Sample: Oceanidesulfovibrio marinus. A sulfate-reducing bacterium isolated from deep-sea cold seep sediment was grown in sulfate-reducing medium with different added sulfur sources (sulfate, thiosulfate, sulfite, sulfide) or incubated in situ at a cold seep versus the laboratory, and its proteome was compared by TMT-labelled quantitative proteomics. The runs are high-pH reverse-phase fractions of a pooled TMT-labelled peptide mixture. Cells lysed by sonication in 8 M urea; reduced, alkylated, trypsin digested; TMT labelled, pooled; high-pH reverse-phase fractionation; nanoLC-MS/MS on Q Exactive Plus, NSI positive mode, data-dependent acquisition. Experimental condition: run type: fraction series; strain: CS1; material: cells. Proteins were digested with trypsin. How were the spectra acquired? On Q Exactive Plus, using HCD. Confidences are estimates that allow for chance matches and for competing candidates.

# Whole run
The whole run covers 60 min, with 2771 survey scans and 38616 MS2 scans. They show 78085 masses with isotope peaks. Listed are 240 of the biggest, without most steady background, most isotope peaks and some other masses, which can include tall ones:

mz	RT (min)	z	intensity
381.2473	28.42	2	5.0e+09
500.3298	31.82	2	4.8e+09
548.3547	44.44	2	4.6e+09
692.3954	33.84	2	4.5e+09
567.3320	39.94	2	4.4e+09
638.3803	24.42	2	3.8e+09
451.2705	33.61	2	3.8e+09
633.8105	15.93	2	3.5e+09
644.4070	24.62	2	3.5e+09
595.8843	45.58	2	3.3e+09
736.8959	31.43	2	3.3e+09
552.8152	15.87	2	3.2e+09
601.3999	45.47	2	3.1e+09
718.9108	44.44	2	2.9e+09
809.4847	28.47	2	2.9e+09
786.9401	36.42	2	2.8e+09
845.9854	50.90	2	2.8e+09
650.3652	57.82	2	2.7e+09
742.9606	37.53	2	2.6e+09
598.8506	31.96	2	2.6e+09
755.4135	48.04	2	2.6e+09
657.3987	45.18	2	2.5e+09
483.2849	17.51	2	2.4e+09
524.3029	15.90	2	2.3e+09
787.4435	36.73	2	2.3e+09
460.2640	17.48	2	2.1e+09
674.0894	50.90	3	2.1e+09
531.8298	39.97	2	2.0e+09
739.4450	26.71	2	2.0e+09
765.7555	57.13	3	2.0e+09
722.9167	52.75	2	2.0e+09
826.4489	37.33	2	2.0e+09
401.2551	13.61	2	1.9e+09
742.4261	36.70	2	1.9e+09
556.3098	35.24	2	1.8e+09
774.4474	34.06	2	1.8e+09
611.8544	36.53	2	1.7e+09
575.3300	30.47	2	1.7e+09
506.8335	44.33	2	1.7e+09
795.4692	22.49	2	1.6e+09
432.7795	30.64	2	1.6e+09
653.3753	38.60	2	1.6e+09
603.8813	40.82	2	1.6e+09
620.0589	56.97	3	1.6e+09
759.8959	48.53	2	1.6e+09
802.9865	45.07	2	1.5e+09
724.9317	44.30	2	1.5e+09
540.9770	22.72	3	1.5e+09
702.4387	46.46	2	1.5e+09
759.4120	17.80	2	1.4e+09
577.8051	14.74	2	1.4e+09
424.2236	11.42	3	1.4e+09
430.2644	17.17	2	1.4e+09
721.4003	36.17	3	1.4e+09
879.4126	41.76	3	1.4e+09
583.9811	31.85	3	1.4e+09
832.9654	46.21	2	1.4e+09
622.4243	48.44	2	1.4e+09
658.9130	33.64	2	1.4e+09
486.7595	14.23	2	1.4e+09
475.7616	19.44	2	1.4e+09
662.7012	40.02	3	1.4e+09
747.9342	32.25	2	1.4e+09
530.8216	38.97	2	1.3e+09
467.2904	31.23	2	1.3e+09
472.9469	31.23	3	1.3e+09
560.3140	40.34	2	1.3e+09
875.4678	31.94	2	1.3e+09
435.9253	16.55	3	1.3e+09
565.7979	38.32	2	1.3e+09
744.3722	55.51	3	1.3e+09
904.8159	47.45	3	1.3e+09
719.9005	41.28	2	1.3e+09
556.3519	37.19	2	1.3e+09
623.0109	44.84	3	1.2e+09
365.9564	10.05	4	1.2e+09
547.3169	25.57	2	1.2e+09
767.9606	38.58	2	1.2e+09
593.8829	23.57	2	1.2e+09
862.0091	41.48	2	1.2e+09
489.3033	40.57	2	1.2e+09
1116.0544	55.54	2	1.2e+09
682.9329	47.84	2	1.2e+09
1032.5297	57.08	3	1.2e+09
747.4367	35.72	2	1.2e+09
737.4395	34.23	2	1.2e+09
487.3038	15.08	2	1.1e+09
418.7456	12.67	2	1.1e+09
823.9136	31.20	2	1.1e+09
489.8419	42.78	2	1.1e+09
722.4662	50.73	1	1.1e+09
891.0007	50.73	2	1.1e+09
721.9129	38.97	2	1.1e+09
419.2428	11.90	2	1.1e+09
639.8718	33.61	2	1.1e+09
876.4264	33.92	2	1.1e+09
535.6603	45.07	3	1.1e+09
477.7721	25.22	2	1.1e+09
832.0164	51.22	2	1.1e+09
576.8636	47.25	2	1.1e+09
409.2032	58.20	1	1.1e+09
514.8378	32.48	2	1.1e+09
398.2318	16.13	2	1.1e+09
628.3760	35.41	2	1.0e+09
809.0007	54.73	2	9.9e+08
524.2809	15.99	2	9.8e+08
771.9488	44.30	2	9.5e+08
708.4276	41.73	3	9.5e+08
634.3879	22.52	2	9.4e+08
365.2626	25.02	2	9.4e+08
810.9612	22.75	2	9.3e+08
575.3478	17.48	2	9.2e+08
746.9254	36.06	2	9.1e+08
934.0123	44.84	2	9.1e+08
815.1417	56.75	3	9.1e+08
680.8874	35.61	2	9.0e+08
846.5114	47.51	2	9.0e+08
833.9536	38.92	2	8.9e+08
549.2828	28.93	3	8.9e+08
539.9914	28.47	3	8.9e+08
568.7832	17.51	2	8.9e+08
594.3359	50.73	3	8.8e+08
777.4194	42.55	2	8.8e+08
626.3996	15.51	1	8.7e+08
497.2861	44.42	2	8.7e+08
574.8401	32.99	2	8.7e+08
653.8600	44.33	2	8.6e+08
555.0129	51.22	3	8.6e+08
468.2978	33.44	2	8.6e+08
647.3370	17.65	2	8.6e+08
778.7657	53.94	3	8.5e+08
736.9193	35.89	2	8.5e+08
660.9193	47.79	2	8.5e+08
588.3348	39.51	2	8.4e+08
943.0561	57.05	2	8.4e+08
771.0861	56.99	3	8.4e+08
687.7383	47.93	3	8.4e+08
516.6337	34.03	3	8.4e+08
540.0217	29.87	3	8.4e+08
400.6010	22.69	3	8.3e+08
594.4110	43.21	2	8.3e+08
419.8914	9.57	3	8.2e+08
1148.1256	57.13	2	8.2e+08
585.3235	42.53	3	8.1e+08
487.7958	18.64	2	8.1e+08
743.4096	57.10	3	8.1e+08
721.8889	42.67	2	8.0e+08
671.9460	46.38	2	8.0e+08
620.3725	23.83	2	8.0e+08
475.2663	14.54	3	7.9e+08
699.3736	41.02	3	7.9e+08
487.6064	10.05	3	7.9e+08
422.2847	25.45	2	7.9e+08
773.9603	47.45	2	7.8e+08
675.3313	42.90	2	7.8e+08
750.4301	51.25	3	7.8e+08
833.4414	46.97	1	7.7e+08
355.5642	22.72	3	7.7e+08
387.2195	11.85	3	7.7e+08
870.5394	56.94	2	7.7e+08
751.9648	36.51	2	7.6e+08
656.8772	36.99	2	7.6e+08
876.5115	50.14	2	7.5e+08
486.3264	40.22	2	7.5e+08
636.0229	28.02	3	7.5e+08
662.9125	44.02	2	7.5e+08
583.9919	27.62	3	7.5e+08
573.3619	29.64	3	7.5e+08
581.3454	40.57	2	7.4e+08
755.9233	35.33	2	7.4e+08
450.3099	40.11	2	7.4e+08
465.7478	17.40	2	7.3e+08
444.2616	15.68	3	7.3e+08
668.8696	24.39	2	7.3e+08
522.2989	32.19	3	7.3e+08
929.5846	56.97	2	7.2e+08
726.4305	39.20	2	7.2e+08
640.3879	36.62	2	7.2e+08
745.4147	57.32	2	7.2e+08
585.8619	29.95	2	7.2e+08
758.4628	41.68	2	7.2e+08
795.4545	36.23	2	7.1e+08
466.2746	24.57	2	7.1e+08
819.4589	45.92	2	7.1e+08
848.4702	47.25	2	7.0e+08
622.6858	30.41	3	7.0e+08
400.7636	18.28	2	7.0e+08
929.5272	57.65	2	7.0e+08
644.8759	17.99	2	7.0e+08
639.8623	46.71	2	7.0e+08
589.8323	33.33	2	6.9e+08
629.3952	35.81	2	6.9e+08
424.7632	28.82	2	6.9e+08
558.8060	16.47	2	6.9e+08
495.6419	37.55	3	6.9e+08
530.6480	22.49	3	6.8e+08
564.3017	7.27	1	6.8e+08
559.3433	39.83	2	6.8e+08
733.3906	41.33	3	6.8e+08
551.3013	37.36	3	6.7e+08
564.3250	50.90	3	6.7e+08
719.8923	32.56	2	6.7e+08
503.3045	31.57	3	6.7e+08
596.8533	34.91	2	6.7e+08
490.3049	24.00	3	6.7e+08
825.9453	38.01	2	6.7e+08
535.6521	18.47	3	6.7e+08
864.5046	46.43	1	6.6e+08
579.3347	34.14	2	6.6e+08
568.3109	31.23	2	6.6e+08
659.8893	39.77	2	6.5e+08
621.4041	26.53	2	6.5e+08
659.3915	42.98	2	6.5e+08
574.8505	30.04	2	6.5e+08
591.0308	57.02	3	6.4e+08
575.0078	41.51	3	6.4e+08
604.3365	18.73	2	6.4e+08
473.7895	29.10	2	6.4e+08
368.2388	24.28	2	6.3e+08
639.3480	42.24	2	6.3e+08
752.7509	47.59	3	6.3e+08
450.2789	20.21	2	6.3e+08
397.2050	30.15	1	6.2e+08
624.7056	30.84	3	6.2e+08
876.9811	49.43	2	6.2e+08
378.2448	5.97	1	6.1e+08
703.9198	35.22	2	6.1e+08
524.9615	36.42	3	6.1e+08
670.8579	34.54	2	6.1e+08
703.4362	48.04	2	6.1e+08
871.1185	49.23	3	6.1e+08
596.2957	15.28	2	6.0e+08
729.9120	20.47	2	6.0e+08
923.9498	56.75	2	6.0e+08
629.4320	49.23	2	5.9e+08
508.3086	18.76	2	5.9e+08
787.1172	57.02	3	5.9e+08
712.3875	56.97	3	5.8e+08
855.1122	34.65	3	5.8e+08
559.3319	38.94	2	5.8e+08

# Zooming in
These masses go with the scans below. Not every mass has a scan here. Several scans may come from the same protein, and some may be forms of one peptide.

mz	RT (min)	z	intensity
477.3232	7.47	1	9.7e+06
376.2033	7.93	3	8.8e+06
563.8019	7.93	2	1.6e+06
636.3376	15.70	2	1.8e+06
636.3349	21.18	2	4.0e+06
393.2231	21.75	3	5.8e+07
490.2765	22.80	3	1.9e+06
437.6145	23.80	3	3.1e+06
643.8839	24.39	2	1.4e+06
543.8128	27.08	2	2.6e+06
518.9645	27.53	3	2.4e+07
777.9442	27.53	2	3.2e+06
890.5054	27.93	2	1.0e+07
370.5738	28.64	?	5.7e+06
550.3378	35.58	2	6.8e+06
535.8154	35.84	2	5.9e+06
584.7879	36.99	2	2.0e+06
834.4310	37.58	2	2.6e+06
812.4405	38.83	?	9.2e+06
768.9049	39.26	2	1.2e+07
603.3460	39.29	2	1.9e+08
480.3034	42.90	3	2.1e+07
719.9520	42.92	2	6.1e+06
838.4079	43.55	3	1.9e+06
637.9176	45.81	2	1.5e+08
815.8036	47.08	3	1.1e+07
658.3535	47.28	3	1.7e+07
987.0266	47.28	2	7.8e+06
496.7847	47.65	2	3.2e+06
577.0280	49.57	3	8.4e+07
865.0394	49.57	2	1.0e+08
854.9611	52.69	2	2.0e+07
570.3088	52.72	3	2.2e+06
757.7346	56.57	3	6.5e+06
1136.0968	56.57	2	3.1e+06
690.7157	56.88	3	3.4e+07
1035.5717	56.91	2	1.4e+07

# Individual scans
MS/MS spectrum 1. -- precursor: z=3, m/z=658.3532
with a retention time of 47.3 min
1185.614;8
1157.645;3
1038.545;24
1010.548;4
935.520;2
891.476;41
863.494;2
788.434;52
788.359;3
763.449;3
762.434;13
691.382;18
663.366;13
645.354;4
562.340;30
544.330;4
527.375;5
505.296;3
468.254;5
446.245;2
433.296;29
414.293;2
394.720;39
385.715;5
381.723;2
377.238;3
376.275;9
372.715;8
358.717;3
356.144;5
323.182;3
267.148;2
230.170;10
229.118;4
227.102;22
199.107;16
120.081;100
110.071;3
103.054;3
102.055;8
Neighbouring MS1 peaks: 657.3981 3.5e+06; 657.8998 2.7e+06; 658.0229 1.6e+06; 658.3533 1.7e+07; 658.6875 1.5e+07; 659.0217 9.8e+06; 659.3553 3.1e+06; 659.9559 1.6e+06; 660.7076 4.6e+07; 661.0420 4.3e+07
Best match: [TMT6plex]-FQGTVEFFPEEGK[TMT6plex] (confidence 0.99)
Protein: DNA helicase UvrD (E8L03_15535, A0ABX6NKU3)
Fragment assignments: imm. E 102.055; imm. F 120.081; internal PE-CO 199.107; internal PE 227.102; internal VE 229.118; whole tag 230.170; internal PEE 356.144; y(1)+ 376.275; b(1)+ 377.238; y(5)-H2O++ 385.715; y(5)++ 394.720; y(2)+ 433.296; y(6)++ 468.254; b(2)+ 505.296; y(3)-H2O+ 544.330; y(3)+ 562.340; b(4)-H2O+ 645.354; b(4)+ 663.366; y(4)+ 691.382; b(5)+ 762.434; y(5)+ 788.434; b(6)+ 891.476; a(7)+ 1010.548; b(7)+ 1038.545; b(8)+ 1185.614

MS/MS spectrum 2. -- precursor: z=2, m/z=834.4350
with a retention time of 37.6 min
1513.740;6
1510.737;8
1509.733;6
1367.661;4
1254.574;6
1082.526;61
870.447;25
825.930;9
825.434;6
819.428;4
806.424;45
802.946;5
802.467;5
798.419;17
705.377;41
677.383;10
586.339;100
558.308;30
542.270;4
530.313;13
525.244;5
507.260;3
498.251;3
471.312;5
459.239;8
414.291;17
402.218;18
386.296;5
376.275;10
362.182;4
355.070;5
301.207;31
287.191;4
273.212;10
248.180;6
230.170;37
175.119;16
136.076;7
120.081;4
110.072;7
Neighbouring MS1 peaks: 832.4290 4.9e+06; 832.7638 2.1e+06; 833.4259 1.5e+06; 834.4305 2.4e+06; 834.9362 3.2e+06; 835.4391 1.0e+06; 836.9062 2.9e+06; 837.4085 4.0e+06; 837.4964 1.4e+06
Best match: [TMT6plex]-AIGDPDQSIYGFR (confidence 0.99)
Protein: DNA helicase UvrD (E8L03_15535, A0ABX6NKU3)
Fragment assignments: imm. F 120.081; imm. Y 136.076; y(1)+ 175.119; whole tag 230.170; a(1)+ 273.212; b(1)+ 301.207; y(3)-NH3+ 362.182; a(2)+ 386.296; b(2)+ 414.291; b(3)+ 471.312; y(4)-NH3+ 525.244; y(4)+ 542.270; b(4)+ 586.339; b(6)+ 798.419; prec-H2O++ 825.434; prec-H2O++ M+1 825.930; y(7)+ 870.447; y(9)+ 1082.526; y(11)+ 1254.574; y(12)+ 1367.661

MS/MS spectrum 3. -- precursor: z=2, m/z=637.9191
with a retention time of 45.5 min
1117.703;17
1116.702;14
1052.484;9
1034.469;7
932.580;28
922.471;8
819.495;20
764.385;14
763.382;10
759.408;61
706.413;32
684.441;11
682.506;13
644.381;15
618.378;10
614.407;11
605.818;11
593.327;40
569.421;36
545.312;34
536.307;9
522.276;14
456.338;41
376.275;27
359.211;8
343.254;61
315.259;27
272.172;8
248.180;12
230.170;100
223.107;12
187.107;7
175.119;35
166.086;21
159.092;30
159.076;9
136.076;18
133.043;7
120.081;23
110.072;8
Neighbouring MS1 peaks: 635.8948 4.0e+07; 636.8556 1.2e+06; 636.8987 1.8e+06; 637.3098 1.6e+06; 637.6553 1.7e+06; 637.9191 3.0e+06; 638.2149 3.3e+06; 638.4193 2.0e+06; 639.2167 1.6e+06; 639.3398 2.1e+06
Best match: [TMT6plex]-ILIIGC[Carbamidomethyl]K[TMT6plex] (confidence 0.99)
Protein: CGGC domain-containing protein (DQK91_17580, A0A6P1ZGI5)
Fragment assignments: imm. C(cam) 133.043; whole tag 230.170; a(1)+ 315.259; b(1)+ 343.254; y(1)+ 376.275; b(2)+ 456.338; y(2)+ 536.307; b(3)+ 569.421; y(3)+ 593.327; b(4)+ 682.506; y(4)+ 706.413; y(5)+ 819.495; y(6)+ 932.580

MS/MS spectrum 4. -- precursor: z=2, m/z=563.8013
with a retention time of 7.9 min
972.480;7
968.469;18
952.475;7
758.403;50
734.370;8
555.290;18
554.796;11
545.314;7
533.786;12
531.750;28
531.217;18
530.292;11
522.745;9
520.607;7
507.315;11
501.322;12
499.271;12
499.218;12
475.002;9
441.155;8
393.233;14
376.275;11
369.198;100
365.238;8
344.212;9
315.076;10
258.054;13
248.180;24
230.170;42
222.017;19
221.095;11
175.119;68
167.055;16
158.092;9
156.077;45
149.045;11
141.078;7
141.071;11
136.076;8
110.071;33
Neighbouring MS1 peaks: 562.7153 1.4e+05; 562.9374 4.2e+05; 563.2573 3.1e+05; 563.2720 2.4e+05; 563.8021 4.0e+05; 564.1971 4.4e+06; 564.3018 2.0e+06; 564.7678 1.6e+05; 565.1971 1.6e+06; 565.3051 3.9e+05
Best match: [TMT6plex]-YHLDGHR (confidence 0.85)
Protein: DNA helicase UvrD (E8L03_15535, A0ABX6NKU3)
Fragment assignments: imm. H 110.071; imm. Y 136.076; y(1)-NH3+ 158.092; y(1)+ 175.119; whole tag 230.170; a(1)+ 365.238; y(3)+ 369.198; b(1)+ 393.233; b(2)+ 530.292; prec-H2O++ 554.796; prec-NH3++ 555.290; y(6)+ 734.370; b(4)+ 758.403; b(6)+ 952.475

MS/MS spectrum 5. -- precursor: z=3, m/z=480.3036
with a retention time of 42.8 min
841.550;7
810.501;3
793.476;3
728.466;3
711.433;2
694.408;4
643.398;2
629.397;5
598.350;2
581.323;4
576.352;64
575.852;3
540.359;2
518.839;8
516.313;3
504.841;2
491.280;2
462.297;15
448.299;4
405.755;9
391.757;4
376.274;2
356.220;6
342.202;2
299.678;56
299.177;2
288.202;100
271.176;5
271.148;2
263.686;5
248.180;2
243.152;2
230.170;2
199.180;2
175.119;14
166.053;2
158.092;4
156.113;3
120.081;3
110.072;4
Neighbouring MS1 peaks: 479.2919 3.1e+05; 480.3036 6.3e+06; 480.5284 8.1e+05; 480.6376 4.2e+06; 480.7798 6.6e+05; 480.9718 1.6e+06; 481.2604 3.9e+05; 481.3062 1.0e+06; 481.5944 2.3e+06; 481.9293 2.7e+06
Best match: [TMT6plex]-RPDIVLLDLR (confidence 0.99)
Protein: histidine kinase (DQK91_09230, A0A6P1ZHX1)
Fragment assignments: y(1)-NH3+ 158.092; y(1)+ 175.119; whole tag 230.170; y(2)-NH3+ 271.176; y(2)+ 288.202; b(3)++ 299.678; internal LLD 342.202; b(4)++ 356.220; b(5)++ 405.755; b(6)++ 462.297; y(4)+ 516.313; b(7)++ 518.839; b(8)++ 576.352; b(3)-NH3+ 581.323; b(3)+ 598.350; y(5)+ 629.397; b(4)-NH3+ 694.408; b(4)+ 711.433; y(6)+ 728.466; b(5)-NH3+ 793.476; b(5)+ 810.501; y(7)+ 841.550

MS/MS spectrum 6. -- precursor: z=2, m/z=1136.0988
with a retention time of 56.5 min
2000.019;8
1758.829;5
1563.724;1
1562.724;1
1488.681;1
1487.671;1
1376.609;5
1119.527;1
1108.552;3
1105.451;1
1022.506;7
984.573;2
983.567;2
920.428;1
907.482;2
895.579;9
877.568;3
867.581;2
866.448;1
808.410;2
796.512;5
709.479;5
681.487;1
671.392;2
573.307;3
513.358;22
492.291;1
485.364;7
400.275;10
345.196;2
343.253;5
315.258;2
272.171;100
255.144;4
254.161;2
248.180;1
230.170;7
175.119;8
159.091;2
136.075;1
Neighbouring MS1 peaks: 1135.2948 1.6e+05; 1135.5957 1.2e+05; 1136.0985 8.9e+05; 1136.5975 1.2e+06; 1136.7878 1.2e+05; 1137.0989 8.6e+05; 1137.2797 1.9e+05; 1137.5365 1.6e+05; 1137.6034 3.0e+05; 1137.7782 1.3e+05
Best match: [TMT6plex]-LGLPVSVPETEAFWEDPR (confidence 0.99)
Protein: DNA helicase UvrD (E8L03_15535, A0ABX6NKU3)
Fragment assignments: imm. W 159.091; y(1)+ 175.119; whole tag 230.170; y(2)-H2O+ 254.161; y(2)-NH3+ 255.144; y(2)+ 272.171; a(1)+ 315.258; b(1)+ 343.253; b(2)+ 400.275; a(3)+ 485.364; b(3)+ 513.358; a(5)+ 681.487; b(5)+ 709.479; b(6)+ 796.512; a(7)+ 867.581; b(7)-H2O+ 877.568; b(7)+ 895.579; y(7)+ 920.428; y(11)+ 1376.609; y(15)+ 1758.829; b(16)+ 2000.019

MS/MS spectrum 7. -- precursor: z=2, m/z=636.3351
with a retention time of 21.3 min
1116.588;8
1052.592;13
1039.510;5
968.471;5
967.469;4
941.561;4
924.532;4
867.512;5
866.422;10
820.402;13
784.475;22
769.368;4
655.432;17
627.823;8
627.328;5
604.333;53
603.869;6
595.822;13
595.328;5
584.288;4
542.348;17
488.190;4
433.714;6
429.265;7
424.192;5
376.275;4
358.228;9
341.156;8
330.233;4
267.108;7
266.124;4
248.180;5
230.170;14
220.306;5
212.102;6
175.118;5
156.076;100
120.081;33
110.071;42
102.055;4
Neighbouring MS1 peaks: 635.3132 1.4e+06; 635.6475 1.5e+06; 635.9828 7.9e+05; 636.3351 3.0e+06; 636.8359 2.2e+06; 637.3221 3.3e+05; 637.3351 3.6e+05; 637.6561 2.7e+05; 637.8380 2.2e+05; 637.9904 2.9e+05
Best match: [TMT6plex]-AQLM[Oxidation]GTYSR (confidence 0.30)
Protein: YbhB/YbcL family Raf kinase inhibitor-like protein (E8L03_00300, A0ABX6NBJ6), if the peptide is right
Fragment assignments: y(1)+ 175.118; whole tag 230.170; b(2)+ 429.265; b(3)+ 542.348; prec-CH4SO++ 604.333; prec-H2O++ 627.328; prec-NH3++ 627.823

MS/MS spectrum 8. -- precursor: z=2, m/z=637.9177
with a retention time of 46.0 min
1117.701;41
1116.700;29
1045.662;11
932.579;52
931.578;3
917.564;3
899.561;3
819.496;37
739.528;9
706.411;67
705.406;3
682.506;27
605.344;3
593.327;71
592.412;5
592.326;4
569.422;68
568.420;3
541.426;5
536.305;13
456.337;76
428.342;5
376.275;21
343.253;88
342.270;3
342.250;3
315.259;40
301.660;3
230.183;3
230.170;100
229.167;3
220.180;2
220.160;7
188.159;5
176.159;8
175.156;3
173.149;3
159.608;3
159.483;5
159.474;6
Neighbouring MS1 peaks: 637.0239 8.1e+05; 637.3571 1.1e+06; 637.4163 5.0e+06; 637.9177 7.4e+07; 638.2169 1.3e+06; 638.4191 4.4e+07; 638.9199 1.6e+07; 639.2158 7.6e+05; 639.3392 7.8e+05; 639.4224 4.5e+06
Same precursor as scan 3. Recurring here: that scan's b(3)+, b(4)+, y(1)+, y(2)+, y(3)+, y(4)+, y(5)+ and y(6)+.
Best match: [TMT6plex]-ILIIGC[Carbamidomethyl]K[TMT6plex] (confidence 0.99)
Protein: CGGC domain-containing protein (DQK91_17580, A0A6P1ZGI5)
Fragment assignments: whole tag 230.170; a(1)+ 315.259; b(1)+ 343.253; y(1)+ 376.275; a(2)+ 428.342; b(2)+ 456.337; y(2)+ 536.305; a(3)+ 541.426; b(3)+ 569.422; y(3)+ 593.327; b(4)+ 682.506; y(4)+ 706.411; b(5)+ 739.528; y(5)+ 819.496; b(6)+ 899.561; y(6)+ 932.579

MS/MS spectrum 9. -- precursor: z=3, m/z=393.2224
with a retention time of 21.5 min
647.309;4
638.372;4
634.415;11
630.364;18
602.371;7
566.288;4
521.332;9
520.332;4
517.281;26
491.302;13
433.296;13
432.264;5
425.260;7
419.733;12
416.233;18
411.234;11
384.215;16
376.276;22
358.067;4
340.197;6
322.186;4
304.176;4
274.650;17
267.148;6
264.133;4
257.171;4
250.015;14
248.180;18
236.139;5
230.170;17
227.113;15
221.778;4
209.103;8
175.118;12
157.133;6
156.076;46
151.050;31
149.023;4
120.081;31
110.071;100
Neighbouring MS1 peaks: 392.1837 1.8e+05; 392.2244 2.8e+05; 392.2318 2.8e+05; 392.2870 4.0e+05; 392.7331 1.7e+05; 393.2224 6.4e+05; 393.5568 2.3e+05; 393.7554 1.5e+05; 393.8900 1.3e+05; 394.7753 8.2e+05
Best match: [TMT6plex]-ADTLHALAH (confidence 0.99)
Protein: DNA helicase UvrD (E8L03_15535, A0ABX6NKU3)
Fragment assignments: imm. H 110.071; y(1)+ 156.076; y(2)-H2O+ 209.103; y(2)+ 227.113; whole tag 230.170; y(5)++ 274.650; y(3)-H2O+ 322.186; y(3)+ 340.197; b(5)++ 384.215; y(4)+ 411.234; b(2)+ 416.233; b(6)++ 419.733; b(3)+ 517.281; a(4)+ 602.371; b(4)+ 630.364

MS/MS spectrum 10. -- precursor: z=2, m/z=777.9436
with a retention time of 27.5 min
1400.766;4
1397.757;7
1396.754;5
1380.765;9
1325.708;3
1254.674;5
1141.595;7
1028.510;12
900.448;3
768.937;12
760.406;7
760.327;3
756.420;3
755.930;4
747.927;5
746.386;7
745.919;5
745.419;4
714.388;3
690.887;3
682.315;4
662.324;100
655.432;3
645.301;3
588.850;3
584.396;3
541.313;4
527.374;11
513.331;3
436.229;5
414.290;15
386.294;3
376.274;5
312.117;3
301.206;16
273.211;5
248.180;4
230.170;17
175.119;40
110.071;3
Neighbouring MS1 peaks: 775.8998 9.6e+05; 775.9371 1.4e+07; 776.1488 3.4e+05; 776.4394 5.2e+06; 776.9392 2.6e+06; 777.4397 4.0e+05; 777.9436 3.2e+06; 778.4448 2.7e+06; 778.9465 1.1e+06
Best match: [TMT6plex]-ALLGATSHTLADR (confidence 0.99)
Protein: DNA helicase UvrD (E8L03_15535, A0ABX6NKU3)
Fragment assignments: imm. H 110.071; y(1)+ 175.119; whole tag 230.170; a(1)+ 273.211; b(1)+ 301.206; a(2)+ 386.294; b(2)+ 414.290; b(3)+ 527.374; b(9)++ 541.313; b(4)+ 584.396; b(10)-H2O++ 588.850; b(5)+ 655.432; b(12)++ 690.887; prec-H2O++ 768.937; y(8)+ 900.448; y(10)+ 1028.510; y(11)+ 1141.595; y(12)+ 1254.674; b(12)+ 1380.765

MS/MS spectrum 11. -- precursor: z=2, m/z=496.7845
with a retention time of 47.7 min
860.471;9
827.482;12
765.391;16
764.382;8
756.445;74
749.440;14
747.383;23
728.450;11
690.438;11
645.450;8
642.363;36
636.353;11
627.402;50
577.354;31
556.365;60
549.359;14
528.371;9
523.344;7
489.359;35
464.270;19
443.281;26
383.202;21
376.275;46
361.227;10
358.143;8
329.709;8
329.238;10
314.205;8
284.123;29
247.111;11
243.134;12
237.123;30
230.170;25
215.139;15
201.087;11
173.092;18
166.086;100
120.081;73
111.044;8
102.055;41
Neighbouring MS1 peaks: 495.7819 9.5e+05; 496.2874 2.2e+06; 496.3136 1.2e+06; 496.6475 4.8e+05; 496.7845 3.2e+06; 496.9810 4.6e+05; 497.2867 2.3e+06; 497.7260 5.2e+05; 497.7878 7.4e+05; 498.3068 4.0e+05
Best match: [TMT6plex]-VNLAEAF (confidence 0.99)
Protein: Cupin domain-containing protein (DQK91_14155, A0A6P1ZG01)
Fragment assignments: imm. E 102.055; imm. F 120.081; y(1)+ 166.086; internal AE-CO 173.092; internal AE 201.087; whole tag 230.170; y(2)+ 237.123; b(1)+ 329.238; b(2)+ 443.281; a(3)+ 528.371; b(3)+ 556.365; b(4)+ 627.402; a(5)+ 728.450; b(5)+ 756.445; b(6)+ 827.482

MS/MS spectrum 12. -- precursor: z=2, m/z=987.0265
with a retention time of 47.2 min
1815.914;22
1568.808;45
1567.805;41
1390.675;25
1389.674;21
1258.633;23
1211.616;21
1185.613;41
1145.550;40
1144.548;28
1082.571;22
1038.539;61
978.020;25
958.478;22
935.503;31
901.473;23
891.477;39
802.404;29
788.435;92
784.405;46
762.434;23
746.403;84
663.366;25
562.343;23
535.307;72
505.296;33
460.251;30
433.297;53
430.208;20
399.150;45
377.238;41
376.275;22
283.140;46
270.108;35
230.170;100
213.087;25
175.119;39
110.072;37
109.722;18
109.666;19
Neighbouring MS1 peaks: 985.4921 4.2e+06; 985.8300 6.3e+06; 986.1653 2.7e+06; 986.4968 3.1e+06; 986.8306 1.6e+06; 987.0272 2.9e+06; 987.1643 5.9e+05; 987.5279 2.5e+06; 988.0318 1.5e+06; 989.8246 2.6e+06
Same neutral mass as scan 1, in a different charge state and at about the same time. Shared peaks include scan 1's b(5)+, b(6)+, b(7)+, b(8)+, y(1)+, y(2)+, y(3)+ and y(5)+.
Best match: [TMT6plex]-FQGTVEFFPEEGK[TMT6plex] (confidence 0.99)
Protein: DNA helicase UvrD (E8L03_15535, A0ABX6NKU3)
Fragment assignments: whole tag 230.170; y(1)+ 376.275; b(1)+ 377.238; y(2)+ 433.297; b(2)+ 505.296; y(3)+ 562.343; b(4)+ 663.366; b(5)+ 762.434; y(5)+ 788.435; b(6)+ 891.477; y(6)+ 935.503; prec-H2O++ 978.020; b(7)+ 1038.539; y(7)+ 1082.571; b(8)+ 1185.613; y(8)+ 1211.616
Probably co-isolated: [TMT6plex]-GTFPNPDGELMPGQFVHVNVEGVER, charge 3, m/z 985.50; its peaks: y(1)+ 175.119; y(4)+ 460.251; b(3)+ 535.307; b(5)+ 746.403; y(7)+ 802.404; y(8)+ 901.473; b(7)+ 958.478; b(9)+ 1144.548

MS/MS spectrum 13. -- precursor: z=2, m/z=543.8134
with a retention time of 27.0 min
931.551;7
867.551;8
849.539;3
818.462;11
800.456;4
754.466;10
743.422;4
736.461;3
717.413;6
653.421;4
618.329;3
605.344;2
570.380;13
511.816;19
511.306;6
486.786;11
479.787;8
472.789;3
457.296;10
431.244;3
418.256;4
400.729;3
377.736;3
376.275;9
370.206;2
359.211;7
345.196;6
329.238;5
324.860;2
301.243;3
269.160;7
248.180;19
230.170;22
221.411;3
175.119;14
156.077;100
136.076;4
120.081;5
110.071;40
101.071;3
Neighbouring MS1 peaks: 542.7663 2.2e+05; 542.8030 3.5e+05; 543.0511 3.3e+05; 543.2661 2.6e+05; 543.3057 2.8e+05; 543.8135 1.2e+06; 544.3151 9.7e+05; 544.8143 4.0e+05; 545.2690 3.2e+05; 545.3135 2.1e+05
Best match: [TMT6plex]-VQIM[Oxidation]TLH (confidence 0.99)
Protein: DNA helicase UvrD (E8L03_15535, A0ABX6NKU3)
Fragment assignments: imm. Q 101.071; imm. H 110.071; y(1)+ 156.077; whole tag 230.170; y(2)+ 269.160; a(1)+ 301.243; b(1)+ 329.238; y(3)+ 370.206; b(2)+ 457.296; prec-CH4SO++ 511.816; b(3)+ 570.380; b(4)-CH4SO+ 653.421; b(4)+ 717.413; b(5)-CH4SO+ 754.466; b(5)-H2O+ 800.456; b(5)+ 818.462; b(6)-CH4SO+ 867.551; b(6)+ 931.551

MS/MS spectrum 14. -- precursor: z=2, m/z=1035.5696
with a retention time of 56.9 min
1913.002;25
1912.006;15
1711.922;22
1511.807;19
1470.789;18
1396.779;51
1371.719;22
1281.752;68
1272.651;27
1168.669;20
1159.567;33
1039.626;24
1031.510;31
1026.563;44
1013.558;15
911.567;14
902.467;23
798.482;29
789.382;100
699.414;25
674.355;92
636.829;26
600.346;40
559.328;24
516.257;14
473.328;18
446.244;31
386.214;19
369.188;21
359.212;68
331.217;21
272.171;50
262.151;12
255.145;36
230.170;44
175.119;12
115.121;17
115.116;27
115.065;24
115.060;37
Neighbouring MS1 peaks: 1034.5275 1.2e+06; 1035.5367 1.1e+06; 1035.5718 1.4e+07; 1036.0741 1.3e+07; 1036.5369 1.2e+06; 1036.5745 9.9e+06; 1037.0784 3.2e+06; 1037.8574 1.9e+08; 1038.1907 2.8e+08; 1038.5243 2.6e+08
Best match: [TMT6plex]-ESLDDLEQIVVTLNPR (confidence 0.99)
Protein: Cyclic nucleotide-binding domain-containing protein (DQK91_00390, A0A6P1ZPJ3)
Fragment assignments: y(1)+ 175.119; whole tag 230.170; y(2)-NH3+ 255.145; y(2)+ 272.171; a(1)+ 331.217; b(1)+ 359.212; y(3)-NH3+ 369.188; y(3)+ 386.214; b(2)+ 446.244; b(3)+ 559.328; y(5)+ 600.346; b(4)+ 674.355; y(6)+ 699.414; b(5)+ 789.382; y(7)+ 798.482; b(6)+ 902.467; y(8)+ 911.567; prec-H2O++ 1026.563; b(7)+ 1031.510; y(9)+ 1039.626; b(8)+ 1159.567; y(10)+ 1168.669; b(9)+ 1272.651; y(11)+ 1281.752; b(10)+ 1371.719; y(12)+ 1396.779; b(11)+ 1470.789; y(13)+ 1511.807; y(15)+ 1711.922

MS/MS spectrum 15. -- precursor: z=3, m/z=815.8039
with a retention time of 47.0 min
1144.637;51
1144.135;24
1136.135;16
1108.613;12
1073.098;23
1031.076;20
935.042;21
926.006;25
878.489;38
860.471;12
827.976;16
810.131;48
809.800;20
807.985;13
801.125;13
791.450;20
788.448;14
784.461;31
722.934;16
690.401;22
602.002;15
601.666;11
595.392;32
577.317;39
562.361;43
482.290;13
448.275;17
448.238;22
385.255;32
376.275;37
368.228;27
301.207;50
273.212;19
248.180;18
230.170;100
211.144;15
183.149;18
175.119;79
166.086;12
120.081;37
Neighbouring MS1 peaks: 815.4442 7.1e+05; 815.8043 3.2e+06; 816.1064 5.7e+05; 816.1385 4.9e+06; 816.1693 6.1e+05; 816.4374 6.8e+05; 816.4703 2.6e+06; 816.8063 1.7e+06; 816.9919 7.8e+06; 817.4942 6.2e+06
Best match: [TMT6plex]-AFELTSPAFENGK[TMT6plex]PIPIR (confidence 0.99)
Protein: YbhB/YbcL family Raf kinase inhibitor-like protein (E8L03_00300, A0ABX6NBJ6)
Fragment assignments: imm. F 120.081; y(1)+ 175.119; internal PI-CO 183.149; internal PI 211.144; whole tag 230.170; a(1)+ 273.212; b(1)+ 301.207; y(3)-NH3+ 368.228; y(3)+ 385.255; b(2)+ 448.275; y(8)++ 562.361; b(3)+ 577.317; y(5)+ 595.392; b(4)+ 690.401; y(12)++ 784.461; b(5)+ 791.450; prec-H2O+++ 809.800; prec-NH3+++ 810.131; y(13)++ 827.976; b(6)-H2O+ 860.471; b(6)+ 878.489; b(13)++ 926.006; y(15)++ 935.042; b(15)++ 1031.076; y(17)++ 1073.098; b(17)++ 1136.135

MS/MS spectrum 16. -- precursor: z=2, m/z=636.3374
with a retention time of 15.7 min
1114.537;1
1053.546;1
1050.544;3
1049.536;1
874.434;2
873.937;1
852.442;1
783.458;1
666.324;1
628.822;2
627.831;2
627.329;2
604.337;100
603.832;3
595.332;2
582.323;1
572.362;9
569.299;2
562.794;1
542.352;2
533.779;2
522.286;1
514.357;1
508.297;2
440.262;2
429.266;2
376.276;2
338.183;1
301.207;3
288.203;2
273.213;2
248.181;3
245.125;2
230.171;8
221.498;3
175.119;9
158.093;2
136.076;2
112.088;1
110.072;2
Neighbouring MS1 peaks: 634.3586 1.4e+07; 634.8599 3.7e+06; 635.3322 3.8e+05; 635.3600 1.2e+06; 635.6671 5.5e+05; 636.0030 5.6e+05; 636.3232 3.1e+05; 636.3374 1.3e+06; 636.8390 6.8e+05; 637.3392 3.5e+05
Best match: [TMT6plex]-AQLM[Oxidation]GTYSR (confidence 0.50)
Protein: YbhB/YbcL family Raf kinase inhibitor-like protein (E8L03_00300, A0ABX6NBJ6), if the peptide is right
Fragment assignments: imm. R-NH3 112.088; imm. Y 136.076; y(1)-NH3+ 158.093; y(1)+ 175.119; whole tag 230.171; y(2)-NH3+ 245.125; a(1)+ 273.213; b(1)+ 301.207; b(2)+ 429.266; a(3)+ 514.357; b(3)+ 542.352; prec-CH4SO++ 604.337; prec-H2O++ 627.329; prec-NH3++ 627.831; y(6)-CH4SO+ 666.324; b(6)-CH4SO+ 783.458

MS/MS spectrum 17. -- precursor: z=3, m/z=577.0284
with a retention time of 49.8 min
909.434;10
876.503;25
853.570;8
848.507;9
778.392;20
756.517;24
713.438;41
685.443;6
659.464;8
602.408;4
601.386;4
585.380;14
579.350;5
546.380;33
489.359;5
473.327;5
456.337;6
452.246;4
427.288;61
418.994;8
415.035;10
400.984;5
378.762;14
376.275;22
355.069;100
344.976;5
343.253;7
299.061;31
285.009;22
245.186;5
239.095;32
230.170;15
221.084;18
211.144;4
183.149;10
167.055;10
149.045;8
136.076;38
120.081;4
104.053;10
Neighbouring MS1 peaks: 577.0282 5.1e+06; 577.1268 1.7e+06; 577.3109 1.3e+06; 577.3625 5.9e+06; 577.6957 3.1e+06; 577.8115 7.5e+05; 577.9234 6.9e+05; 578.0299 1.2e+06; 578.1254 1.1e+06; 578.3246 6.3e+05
Best match: [TMT6plex]-ILEQYPPIGIK[TMT6plex] (confidence 0.99)
Protein: Cyclic nucleotide-binding domain-containing protein (DQK91_00390, A0A6P1ZPJ3)
Fragment assignments: imm. Y 136.076; internal PI-CO 183.149; internal PI 211.144; whole tag 230.170; y(2)++ 245.186; b(1)+ 343.253; y(1)+ 376.275; y(5)++ 378.762; y(6)++ 427.288; b(2)+ 456.337; y(2)+ 489.359; y(3)+ 546.380; b(3)+ 585.380; y(4)+ 659.464; a(4)+ 685.443; b(4)+ 713.438; y(5)+ 756.517; a(5)+ 848.507; y(6)+ 853.570; b(5)+ 876.503

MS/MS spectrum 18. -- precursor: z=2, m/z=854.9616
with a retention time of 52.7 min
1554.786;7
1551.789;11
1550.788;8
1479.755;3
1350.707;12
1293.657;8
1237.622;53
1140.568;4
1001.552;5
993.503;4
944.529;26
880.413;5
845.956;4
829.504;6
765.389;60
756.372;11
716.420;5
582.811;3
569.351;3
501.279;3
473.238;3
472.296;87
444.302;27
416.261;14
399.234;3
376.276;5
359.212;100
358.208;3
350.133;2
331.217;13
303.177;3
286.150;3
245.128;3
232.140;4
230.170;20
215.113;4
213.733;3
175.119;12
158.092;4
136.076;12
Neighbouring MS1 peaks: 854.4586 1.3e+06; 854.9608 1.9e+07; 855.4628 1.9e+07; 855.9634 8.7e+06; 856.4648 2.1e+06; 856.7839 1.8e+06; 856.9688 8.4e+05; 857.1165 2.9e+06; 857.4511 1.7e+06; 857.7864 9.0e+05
Best match: [TMT6plex]-EIPFLDGYELAGR (confidence 0.99)
Protein: DNA helicase UvrD (E8L03_15535, A0ABX6NKU3)
Fragment assignments: imm. Y 136.076; y(1)-NH3+ 158.092; y(1)+ 175.119; y(2)-NH3+ 215.113; whole tag 230.170; y(2)+ 232.140; internal PF 245.128; y(3)-NH3+ 286.150; y(3)+ 303.177; a(1)+ 331.217; internal GYE 350.133; b(1)+ 359.212; y(4)-NH3+ 399.234; y(4)+ 416.261; a(2)+ 444.302; b(2)+ 472.296; internal PFLD 473.238; b(3)+ 569.351; b(4)+ 716.420; y(7)+ 765.389; b(5)+ 829.504; prec-H2O++ 845.956; y(8)+ 880.413; b(6)+ 944.529; y(9)+ 993.503; b(7)+ 1001.552; y(10)+ 1140.568; y(11)+ 1237.622; b(9)+ 1293.657; y(12)+ 1350.707

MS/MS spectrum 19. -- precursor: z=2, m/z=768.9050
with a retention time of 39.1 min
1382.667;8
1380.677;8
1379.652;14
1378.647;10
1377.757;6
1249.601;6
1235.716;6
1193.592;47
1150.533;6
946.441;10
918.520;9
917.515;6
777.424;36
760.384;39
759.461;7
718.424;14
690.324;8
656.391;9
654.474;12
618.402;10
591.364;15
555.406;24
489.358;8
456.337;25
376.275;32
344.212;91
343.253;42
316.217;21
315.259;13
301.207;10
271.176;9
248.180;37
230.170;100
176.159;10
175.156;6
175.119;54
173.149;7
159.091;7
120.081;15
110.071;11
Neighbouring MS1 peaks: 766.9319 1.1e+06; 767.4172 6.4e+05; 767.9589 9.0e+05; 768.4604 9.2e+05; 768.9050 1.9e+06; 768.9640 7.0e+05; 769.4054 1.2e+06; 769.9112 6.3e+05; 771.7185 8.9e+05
Best match: [TMT6plex]-NPGFDGEFGVIR (confidence 0.99)
Protein: DNA helicase UvrD (E8L03_15535, A0ABX6NKU3)
Fragment assignments: imm. F 120.081; y(1)+ 175.119; whole tag 230.170; y(2)-NH3+ 271.176; a(1)+ 316.217; b(1)+ 344.212; y(5)+ 591.364; b(5)+ 760.384; y(7)+ 777.424; b(7)+ 946.441; b(9)+ 1150.533; y(11)+ 1193.592; b(10)+ 1249.601

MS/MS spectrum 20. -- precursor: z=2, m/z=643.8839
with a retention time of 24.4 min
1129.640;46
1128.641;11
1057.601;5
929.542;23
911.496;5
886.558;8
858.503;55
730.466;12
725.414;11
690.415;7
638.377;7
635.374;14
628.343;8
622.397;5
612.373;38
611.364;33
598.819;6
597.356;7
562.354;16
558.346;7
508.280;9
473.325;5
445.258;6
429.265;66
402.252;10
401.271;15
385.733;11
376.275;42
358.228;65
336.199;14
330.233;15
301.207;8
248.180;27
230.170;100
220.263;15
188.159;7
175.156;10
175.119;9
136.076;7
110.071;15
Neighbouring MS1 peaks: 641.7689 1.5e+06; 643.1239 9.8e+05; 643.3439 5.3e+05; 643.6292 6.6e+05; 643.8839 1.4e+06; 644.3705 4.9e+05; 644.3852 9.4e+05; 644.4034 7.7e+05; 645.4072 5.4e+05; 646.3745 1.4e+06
Best match: [TMT6plex]-QAPAQWK[TMT6plex] (confidence 0.99)
Protein: Uncharacterized protein (DQK91_08640, A0A6P1ZHI4)
Fragment assignments: whole tag 230.170; a(1)+ 330.233; b(1)+ 358.228; y(1)+ 376.275; a(2)+ 401.271; b(2)+ 429.265; y(2)+ 562.354; b(4)+ 597.356; prec-NH3++ 635.374; y(3)+ 690.415; b(5)+ 725.414; y(5)+ 858.503; b(6)+ 911.496; y(6)+ 929.542

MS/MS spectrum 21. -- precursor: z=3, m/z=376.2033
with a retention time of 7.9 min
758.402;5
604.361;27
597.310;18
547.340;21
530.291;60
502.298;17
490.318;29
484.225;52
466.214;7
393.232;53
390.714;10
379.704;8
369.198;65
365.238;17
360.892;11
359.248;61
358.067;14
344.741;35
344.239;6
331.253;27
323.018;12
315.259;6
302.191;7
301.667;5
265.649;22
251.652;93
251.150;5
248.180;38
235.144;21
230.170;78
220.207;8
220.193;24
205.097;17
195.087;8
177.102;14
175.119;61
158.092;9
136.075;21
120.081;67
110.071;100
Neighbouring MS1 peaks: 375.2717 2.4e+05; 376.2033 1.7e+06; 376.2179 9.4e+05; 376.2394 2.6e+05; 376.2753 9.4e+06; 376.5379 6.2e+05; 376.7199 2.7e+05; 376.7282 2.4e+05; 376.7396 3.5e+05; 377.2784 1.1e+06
The same neutral mass as scan 4, in a different charge state and at about the same time. Recurring here: that scan's b(1)+, b(2)+, b(4)+, y(1)+ and y(3)+.
Best match: [TMT6plex]-YHLDGHR (confidence 0.99)
Protein: DNA helicase UvrD (E8L03_15535, A0ABX6NKU3)
Fragment assignments: imm. H 110.071; imm. Y 136.075; y(1)-NH3+ 158.092; y(1)+ 175.119; internal GH 195.087; whole tag 230.170; internal HL 251.150; b(2)++ 265.649; a(1)+ 365.238; y(3)+ 369.198; b(4)++ 379.704; b(1)+ 393.232; y(4)-H2O+ 466.214; y(4)+ 484.225; a(2)+ 502.298; b(2)+ 530.291; y(5)+ 597.310; b(4)+ 758.402

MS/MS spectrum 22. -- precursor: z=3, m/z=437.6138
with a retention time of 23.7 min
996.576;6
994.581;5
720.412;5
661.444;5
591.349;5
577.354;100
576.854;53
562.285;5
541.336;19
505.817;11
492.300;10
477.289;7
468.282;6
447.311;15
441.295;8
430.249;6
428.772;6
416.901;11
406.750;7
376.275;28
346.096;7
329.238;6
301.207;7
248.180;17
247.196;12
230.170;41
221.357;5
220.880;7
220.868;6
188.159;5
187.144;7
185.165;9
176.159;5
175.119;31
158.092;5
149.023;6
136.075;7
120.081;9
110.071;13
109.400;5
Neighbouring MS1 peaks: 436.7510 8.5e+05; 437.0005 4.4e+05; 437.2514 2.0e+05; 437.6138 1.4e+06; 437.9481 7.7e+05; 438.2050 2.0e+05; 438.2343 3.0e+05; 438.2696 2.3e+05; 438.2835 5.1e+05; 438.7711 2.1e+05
Best match: no reliable match

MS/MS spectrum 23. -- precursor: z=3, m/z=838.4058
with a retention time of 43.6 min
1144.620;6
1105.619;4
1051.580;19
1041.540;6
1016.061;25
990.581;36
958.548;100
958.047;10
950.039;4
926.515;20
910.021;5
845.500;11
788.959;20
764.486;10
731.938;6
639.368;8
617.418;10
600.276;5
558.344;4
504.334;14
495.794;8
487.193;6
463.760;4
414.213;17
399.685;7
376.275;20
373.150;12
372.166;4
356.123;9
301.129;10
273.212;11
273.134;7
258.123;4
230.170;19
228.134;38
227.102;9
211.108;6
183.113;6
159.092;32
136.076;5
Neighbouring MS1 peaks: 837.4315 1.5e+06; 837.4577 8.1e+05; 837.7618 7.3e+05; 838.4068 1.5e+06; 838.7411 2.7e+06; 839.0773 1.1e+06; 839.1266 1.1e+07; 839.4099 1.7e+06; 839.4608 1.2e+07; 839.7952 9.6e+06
Best match: unidentified

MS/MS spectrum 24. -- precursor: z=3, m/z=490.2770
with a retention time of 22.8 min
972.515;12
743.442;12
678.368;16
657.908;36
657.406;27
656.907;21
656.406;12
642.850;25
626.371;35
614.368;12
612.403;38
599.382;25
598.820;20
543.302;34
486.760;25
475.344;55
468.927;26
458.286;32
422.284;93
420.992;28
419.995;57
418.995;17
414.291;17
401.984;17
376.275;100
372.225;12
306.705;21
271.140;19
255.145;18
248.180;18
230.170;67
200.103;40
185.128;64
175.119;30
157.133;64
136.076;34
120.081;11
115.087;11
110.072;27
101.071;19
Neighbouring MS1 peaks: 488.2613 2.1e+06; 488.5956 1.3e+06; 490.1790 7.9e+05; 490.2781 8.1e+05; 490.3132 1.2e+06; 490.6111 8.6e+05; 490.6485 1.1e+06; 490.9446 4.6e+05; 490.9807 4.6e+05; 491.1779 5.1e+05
Best match: IAAQINDMHVK[TMT6plex] (confidence 0.99)
Protein: Cupin domain-containing protein (DQK91_14155, A0A6P1ZG01)
Fragment assignments: imm. Q 101.071; imm. H 110.072; a(2)+ 157.133; b(2)+ 185.128; internal AQ 200.103; whole tag 230.170; internal AAQ 271.140; y(3)++ 306.705; y(4)++ 372.225; y(1)+ 376.275; y(2)+ 475.344; y(6)++ 486.760; y(7)++ 543.302; y(8)-NH3++ 598.820; y(3)+ 612.403; y(9)++ 642.850; y(10)++ 678.368; y(4)+ 743.442; y(6)+ 972.515

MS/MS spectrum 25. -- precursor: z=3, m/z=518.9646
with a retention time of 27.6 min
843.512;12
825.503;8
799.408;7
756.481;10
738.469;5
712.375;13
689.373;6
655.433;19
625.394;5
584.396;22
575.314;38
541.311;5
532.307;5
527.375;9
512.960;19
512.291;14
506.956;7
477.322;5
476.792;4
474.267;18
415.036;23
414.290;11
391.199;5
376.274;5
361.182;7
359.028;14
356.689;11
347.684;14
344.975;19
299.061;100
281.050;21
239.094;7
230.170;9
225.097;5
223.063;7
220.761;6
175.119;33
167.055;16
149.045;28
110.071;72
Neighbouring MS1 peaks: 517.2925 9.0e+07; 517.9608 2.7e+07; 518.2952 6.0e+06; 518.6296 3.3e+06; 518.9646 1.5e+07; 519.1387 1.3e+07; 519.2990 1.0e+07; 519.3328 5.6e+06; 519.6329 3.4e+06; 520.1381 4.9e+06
Same neutral mass as scan 10, in a different charge state and at about the same time. Shared peaks include scan 10's b(2)+, b(3)+, b(4)+, b(5)+, b(9)++ and y(1)+.
Best match: [TMT6plex]-ALLGATSHTLADR (confidence 0.99)
Protein: DNA helicase UvrD (E8L03_15535, A0ABX6NKU3)
Fragment assignments: imm. H 110.071; y(1)+ 175.119; internal SH 225.097; whole tag 230.170; y(6)-H2O++ 347.684; y(6)++ 356.689; y(3)+ 361.182; y(7)-H2O++ 391.199; b(2)+ 414.290; y(4)+ 474.267; prec-H2O+++ 512.960; b(3)+ 527.375; b(9)-H2O++ 532.307; b(9)++ 541.311; y(5)+ 575.314; b(4)+ 584.396; b(5)+ 655.433; y(6)+ 712.375; b(6)-H2O+ 738.469; b(6)+ 756.481; y(7)+ 799.408; b(7)-H2O+ 825.503; b(7)+ 843.512

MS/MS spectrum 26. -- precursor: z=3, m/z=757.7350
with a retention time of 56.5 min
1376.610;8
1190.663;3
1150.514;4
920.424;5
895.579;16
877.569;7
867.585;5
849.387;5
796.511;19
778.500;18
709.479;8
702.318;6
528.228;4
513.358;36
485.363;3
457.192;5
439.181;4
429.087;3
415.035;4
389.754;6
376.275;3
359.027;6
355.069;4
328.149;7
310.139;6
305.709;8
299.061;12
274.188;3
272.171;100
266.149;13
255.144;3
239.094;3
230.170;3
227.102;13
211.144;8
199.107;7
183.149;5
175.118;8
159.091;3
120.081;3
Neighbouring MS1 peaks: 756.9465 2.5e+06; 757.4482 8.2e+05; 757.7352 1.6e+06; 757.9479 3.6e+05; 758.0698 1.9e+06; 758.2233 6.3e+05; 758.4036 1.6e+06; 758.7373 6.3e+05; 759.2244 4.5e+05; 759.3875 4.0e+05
The same neutral mass as scan 6, in a different charge state and at about the same time. Shared peaks include scan 6's b(3)+, b(5)+, b(6)+, b(7)+, y(1)+, y(2)+, y(7)+ and y(11)+.
Best match: [TMT6plex]-LGLPVSVPETEAFWEDPR (confidence 0.99)
Protein: DNA helicase UvrD (E8L03_15535, A0ABX6NKU3)
Fragment assignments: imm. F 120.081; imm. W 159.091; y(1)+ 175.118; internal LP-CO 183.149; internal PE-CO 199.107; internal LP 211.144; internal PE 227.102; whole tag 230.170; y(2)-NH3+ 255.144; y(2)+ 272.171; internal PET-H2O 310.139; internal PET 328.149; internal PETE 457.192; a(3)+ 485.363; b(3)+ 513.358; internal PETEA 528.228; y(5)+ 702.318; b(5)+ 709.479; b(6)-H2O+ 778.500; b(6)+ 796.511; y(6)+ 849.387; a(7)+ 867.585; b(7)-H2O+ 877.569; b(7)+ 895.579; y(7)+ 920.424; y(9)+ 1150.514; y(11)+ 1376.610

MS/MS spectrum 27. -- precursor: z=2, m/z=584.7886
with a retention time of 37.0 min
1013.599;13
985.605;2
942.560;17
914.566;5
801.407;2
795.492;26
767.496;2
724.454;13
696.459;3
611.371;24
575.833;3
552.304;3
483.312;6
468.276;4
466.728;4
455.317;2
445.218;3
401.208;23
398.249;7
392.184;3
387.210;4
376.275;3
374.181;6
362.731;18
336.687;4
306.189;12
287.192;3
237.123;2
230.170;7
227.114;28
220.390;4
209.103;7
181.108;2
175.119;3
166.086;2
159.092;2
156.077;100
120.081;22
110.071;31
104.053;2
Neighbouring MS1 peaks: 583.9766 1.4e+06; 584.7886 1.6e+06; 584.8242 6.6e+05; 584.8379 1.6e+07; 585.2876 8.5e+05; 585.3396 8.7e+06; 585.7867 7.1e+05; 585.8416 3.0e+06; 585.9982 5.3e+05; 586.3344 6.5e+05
Best match: [TMT6plex]-THFGEMAF (confidence 0.75)
Protein: Cyclic nucleotide-binding domain-containing protein (DQK91_00390, A0A6P1ZPJ3), if the peptide is right
Fragment assignments: imm. M 104.053; imm. H 110.071; imm. F 120.081; y(1)+ 166.086; whole tag 230.170; y(2)+ 237.123; b(4)++ 336.687; b(5)++ 401.208; b(6)++ 466.728; b(2)+ 468.276; b(5)+ 801.407

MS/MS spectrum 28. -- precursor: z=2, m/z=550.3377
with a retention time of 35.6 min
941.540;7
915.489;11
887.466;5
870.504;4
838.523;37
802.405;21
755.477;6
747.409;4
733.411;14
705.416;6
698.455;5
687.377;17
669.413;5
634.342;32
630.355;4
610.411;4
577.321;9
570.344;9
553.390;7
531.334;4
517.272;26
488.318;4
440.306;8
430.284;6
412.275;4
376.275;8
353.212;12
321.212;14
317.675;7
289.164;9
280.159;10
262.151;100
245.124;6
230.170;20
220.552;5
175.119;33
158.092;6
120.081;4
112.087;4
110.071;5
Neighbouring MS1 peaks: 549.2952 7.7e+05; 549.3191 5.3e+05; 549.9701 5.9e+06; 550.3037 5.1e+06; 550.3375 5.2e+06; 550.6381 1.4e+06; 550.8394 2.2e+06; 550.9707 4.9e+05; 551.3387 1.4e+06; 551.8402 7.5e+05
Best match: [TMT6plex]-PILGLDSR (confidence 0.99)
Protein: DNA helicase UvrD (E8L03_15535, A0ABX6NKU3)
Fragment assignments: imm. R-NH3 112.087; y(1)-NH3+ 158.092; y(1)+ 175.119; whole tag 230.170; y(2)-NH3+ 245.124; y(2)+ 262.151; b(2)+ 440.306; b(3)+ 553.390; b(4)+ 610.411; b(6)+ 838.523

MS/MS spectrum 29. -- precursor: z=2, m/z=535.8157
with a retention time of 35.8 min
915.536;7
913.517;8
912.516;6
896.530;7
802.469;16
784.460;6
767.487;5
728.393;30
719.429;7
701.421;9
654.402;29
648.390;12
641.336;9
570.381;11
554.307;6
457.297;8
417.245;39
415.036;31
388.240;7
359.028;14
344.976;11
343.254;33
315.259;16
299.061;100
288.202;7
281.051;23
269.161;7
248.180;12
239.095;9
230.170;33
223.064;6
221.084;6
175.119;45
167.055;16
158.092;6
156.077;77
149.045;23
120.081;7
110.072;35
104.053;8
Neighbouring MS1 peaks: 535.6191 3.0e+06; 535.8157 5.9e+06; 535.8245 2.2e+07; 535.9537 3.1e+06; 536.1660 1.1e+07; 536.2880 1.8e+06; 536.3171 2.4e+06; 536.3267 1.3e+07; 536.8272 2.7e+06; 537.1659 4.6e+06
Compared with scan 13, this peptide measures about 16.00 Da lighter. Recurring here: that scan's b(2)+, b(3)+, y(1)+ and y(2)+. Shifted by that mass: that scan's b(4)+ to 701.421, b(5)+ to 802.469.
Best match: [TMT6plex]-VQIMTLH (confidence 0.98)
Protein: DNA helicase UvrD (E8L03_15535, A0ABX6NKU3)
Fragment assignments: imm. M 104.053; imm. H 110.072; y(1)+ 156.077; whole tag 230.170; y(2)+ 269.161; b(2)+ 457.297; b(3)+ 570.381; b(4)+ 701.421; b(5)-H2O+ 784.460; b(5)+ 802.469

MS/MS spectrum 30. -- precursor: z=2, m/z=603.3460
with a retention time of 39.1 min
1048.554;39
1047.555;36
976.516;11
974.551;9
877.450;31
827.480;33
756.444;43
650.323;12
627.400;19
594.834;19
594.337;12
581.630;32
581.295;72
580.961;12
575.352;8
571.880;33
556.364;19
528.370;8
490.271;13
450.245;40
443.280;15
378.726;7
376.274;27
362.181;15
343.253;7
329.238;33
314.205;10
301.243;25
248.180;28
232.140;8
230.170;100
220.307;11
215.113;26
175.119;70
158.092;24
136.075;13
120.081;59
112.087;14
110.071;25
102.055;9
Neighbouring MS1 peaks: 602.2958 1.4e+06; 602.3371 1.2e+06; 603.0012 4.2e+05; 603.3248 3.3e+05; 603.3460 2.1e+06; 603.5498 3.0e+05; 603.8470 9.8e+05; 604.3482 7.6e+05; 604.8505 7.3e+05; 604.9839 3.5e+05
Compared with scan 11, this peptide measures about 213.12 Da heavier. Shared peaks include that scan's b(1)+, b(2)+, b(3)+, b(4)+, b(5)+ and b(6)+. Moved by the same mass: that scan's y(2)+ to 450.245 (y(4)+ here).
Best match: [TMT6plex]-VNLAEAFGR (confidence 0.99)
Protein: Cupin domain-containing protein (DQK91_14155, A0A6P1ZG01)
Fragment assignments: imm. E 102.055; imm. R-NH3 112.087; imm. F 120.081; y(1)-NH3+ 158.092; y(1)+ 175.119; y(2)-NH3+ 215.113; whole tag 230.170; y(2)+ 232.140; a(1)+ 301.243; b(1)+ 329.238; y(3)-NH3+ 362.181; b(2)+ 443.280; y(4)+ 450.245; a(3)+ 528.370; b(3)+ 556.364; prec-H2O++ 594.337; prec-NH3++ 594.834; b(4)+ 627.400; y(6)+ 650.323; b(5)+ 756.444; b(6)+ 827.480; y(8)+ 877.450; b(7)+ 974.551

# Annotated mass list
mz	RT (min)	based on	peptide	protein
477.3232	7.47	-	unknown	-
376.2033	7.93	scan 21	[TMT6plex]-YHLDGHR	DNA helicase UvrD (A0ABX6NKU3)
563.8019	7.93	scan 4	[TMT6plex]-YHLDGHR	DNA helicase UvrD (A0ABX6NKU3)
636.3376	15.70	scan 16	[TMT6plex]-AQLM[Oxidation]GTYSR (only a guess)	YbhB/YbcL family Raf kinase inhibitor-like protein (A0ABX6NBJ6), if the peptide is right
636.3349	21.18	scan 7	[TMT6plex]-AQLM[Oxidation]GTYSR (only a guess)	YbhB/YbcL family Raf kinase inhibitor-like protein (A0ABX6NBJ6), if the peptide is right
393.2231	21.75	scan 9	[TMT6plex]-ADTLHALAH	DNA helicase UvrD (A0ABX6NKU3)
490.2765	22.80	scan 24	IAAQINDMHVK[TMT6plex]	Cupin domain-containing protein (A0A6P1ZG01)
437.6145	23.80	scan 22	unknown	-
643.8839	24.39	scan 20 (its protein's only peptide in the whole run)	[TMT6plex]-QAPAQWK[TMT6plex]	Uncharacterized protein (A0A6P1ZHI4) (rests on one peptide)
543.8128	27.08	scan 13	[TMT6plex]-VQIM[Oxidation]TLH	DNA helicase UvrD (A0ABX6NKU3)
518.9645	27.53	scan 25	[TMT6plex]-ALLGATSHTLADR	DNA helicase UvrD (A0ABX6NKU3)
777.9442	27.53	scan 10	[TMT6plex]-ALLGATSHTLADR	DNA helicase UvrD (A0ABX6NKU3)
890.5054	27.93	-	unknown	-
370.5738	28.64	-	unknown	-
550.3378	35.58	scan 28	[TMT6plex]-PILGLDSR	DNA helicase UvrD (A0ABX6NKU3)
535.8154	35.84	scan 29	[TMT6plex]-VQIMTLH	DNA helicase UvrD (A0ABX6NKU3)
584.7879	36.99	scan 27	[TMT6plex]-THFGEMAF (uncertain)	Cyclic nucleotide-binding domain-containing protein (A0A6P1ZPJ3), if the peptide is right
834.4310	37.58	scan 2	[TMT6plex]-AIGDPDQSIYGFR	DNA helicase UvrD (A0ABX6NKU3)
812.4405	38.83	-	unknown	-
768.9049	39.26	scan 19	[TMT6plex]-NPGFDGEFGVIR	DNA helicase UvrD (A0ABX6NKU3)
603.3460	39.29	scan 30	[TMT6plex]-VNLAEAFGR	Cupin domain-containing protein (A0A6P1ZG01)
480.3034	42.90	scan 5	[TMT6plex]-RPDIVLLDLR	histidine kinase (A0A6P1ZHX1)
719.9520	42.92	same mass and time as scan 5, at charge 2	[TMT6plex]-RPDIVLLDLR	histidine kinase (A0A6P1ZHX1)
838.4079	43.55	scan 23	unknown	-
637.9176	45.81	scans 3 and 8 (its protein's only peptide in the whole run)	[TMT6plex]-ILIIGC[Carbamidomethyl]K[TMT6plex]	CGGC domain-containing protein (A0A6P1ZGI5) (rests on one peptide)
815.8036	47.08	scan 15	[TMT6plex]-AFELTSPAFENGK[TMT6plex]PIPIR	YbhB/YbcL family Raf kinase inhibitor-like protein (A0ABX6NBJ6)
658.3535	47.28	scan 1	[TMT6plex]-FQGTVEFFPEEGK[TMT6plex]	DNA helicase UvrD (A0ABX6NKU3)
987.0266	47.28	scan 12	[TMT6plex]-FQGTVEFFPEEGK[TMT6plex]	DNA helicase UvrD (A0ABX6NKU3)
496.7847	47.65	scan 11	[TMT6plex]-VNLAEAF	Cupin domain-containing protein (A0A6P1ZG01)
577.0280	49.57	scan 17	[TMT6plex]-ILEQYPPIGIK[TMT6plex]	Cyclic nucleotide-binding domain-containing protein (A0A6P1ZPJ3)
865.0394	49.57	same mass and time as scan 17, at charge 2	[TMT6plex]-ILEQYPPIGIK[TMT6plex]	Cyclic nucleotide-binding domain-containing protein (A0A6P1ZPJ3)
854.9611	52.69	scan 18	[TMT6plex]-EIPFLDGYELAGR	DNA helicase UvrD (A0ABX6NKU3)
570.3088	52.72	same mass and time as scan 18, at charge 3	[TMT6plex]-EIPFLDGYELAGR	DNA helicase UvrD (A0ABX6NKU3)
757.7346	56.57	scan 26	[TMT6plex]-LGLPVSVPETEAFWEDPR	DNA helicase UvrD (A0ABX6NKU3)
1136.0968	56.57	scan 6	[TMT6plex]-LGLPVSVPETEAFWEDPR	DNA helicase UvrD (A0ABX6NKU3)
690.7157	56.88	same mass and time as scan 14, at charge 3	[TMT6plex]-ESLDDLEQIVVTLNPR	Cyclic nucleotide-binding domain-containing protein (A0A6P1ZPJ3)
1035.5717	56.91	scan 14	[TMT6plex]-ESLDDLEQIVVTLNPR	Cyclic nucleotide-binding domain-containing protein (A0A6P1ZPJ3)

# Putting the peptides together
- Scans 1, 2, 4, 6, 9, 10, 12, 13, 18, 19, 21, 25, 26, 28 and 29: 10 peptides of DNA helicase UvrD (E8L03_15535, A0ABX6NKU3). These scans cover residues 77-89, 142-149, 263-282, 404-415, 556-564, 709-721, 802-814, 854-871 and 973-979 of its 1097 residues.
- Scans 11, 24 and 30: 3 peptides of Cupin domain-containing protein (DQK91_14155, A0A6P1ZG01). These scans cover residues 4-12 and 21-31 of its 118 residues.
- Scans 14 and 17: 2 peptides of Cyclic nucleotide-binding domain-containing protein (DQK91_00390, A0A6P1ZPJ3). These scans cover residues 66-81 and 118-128 of its 153 residues. Scan 27 may belong here too.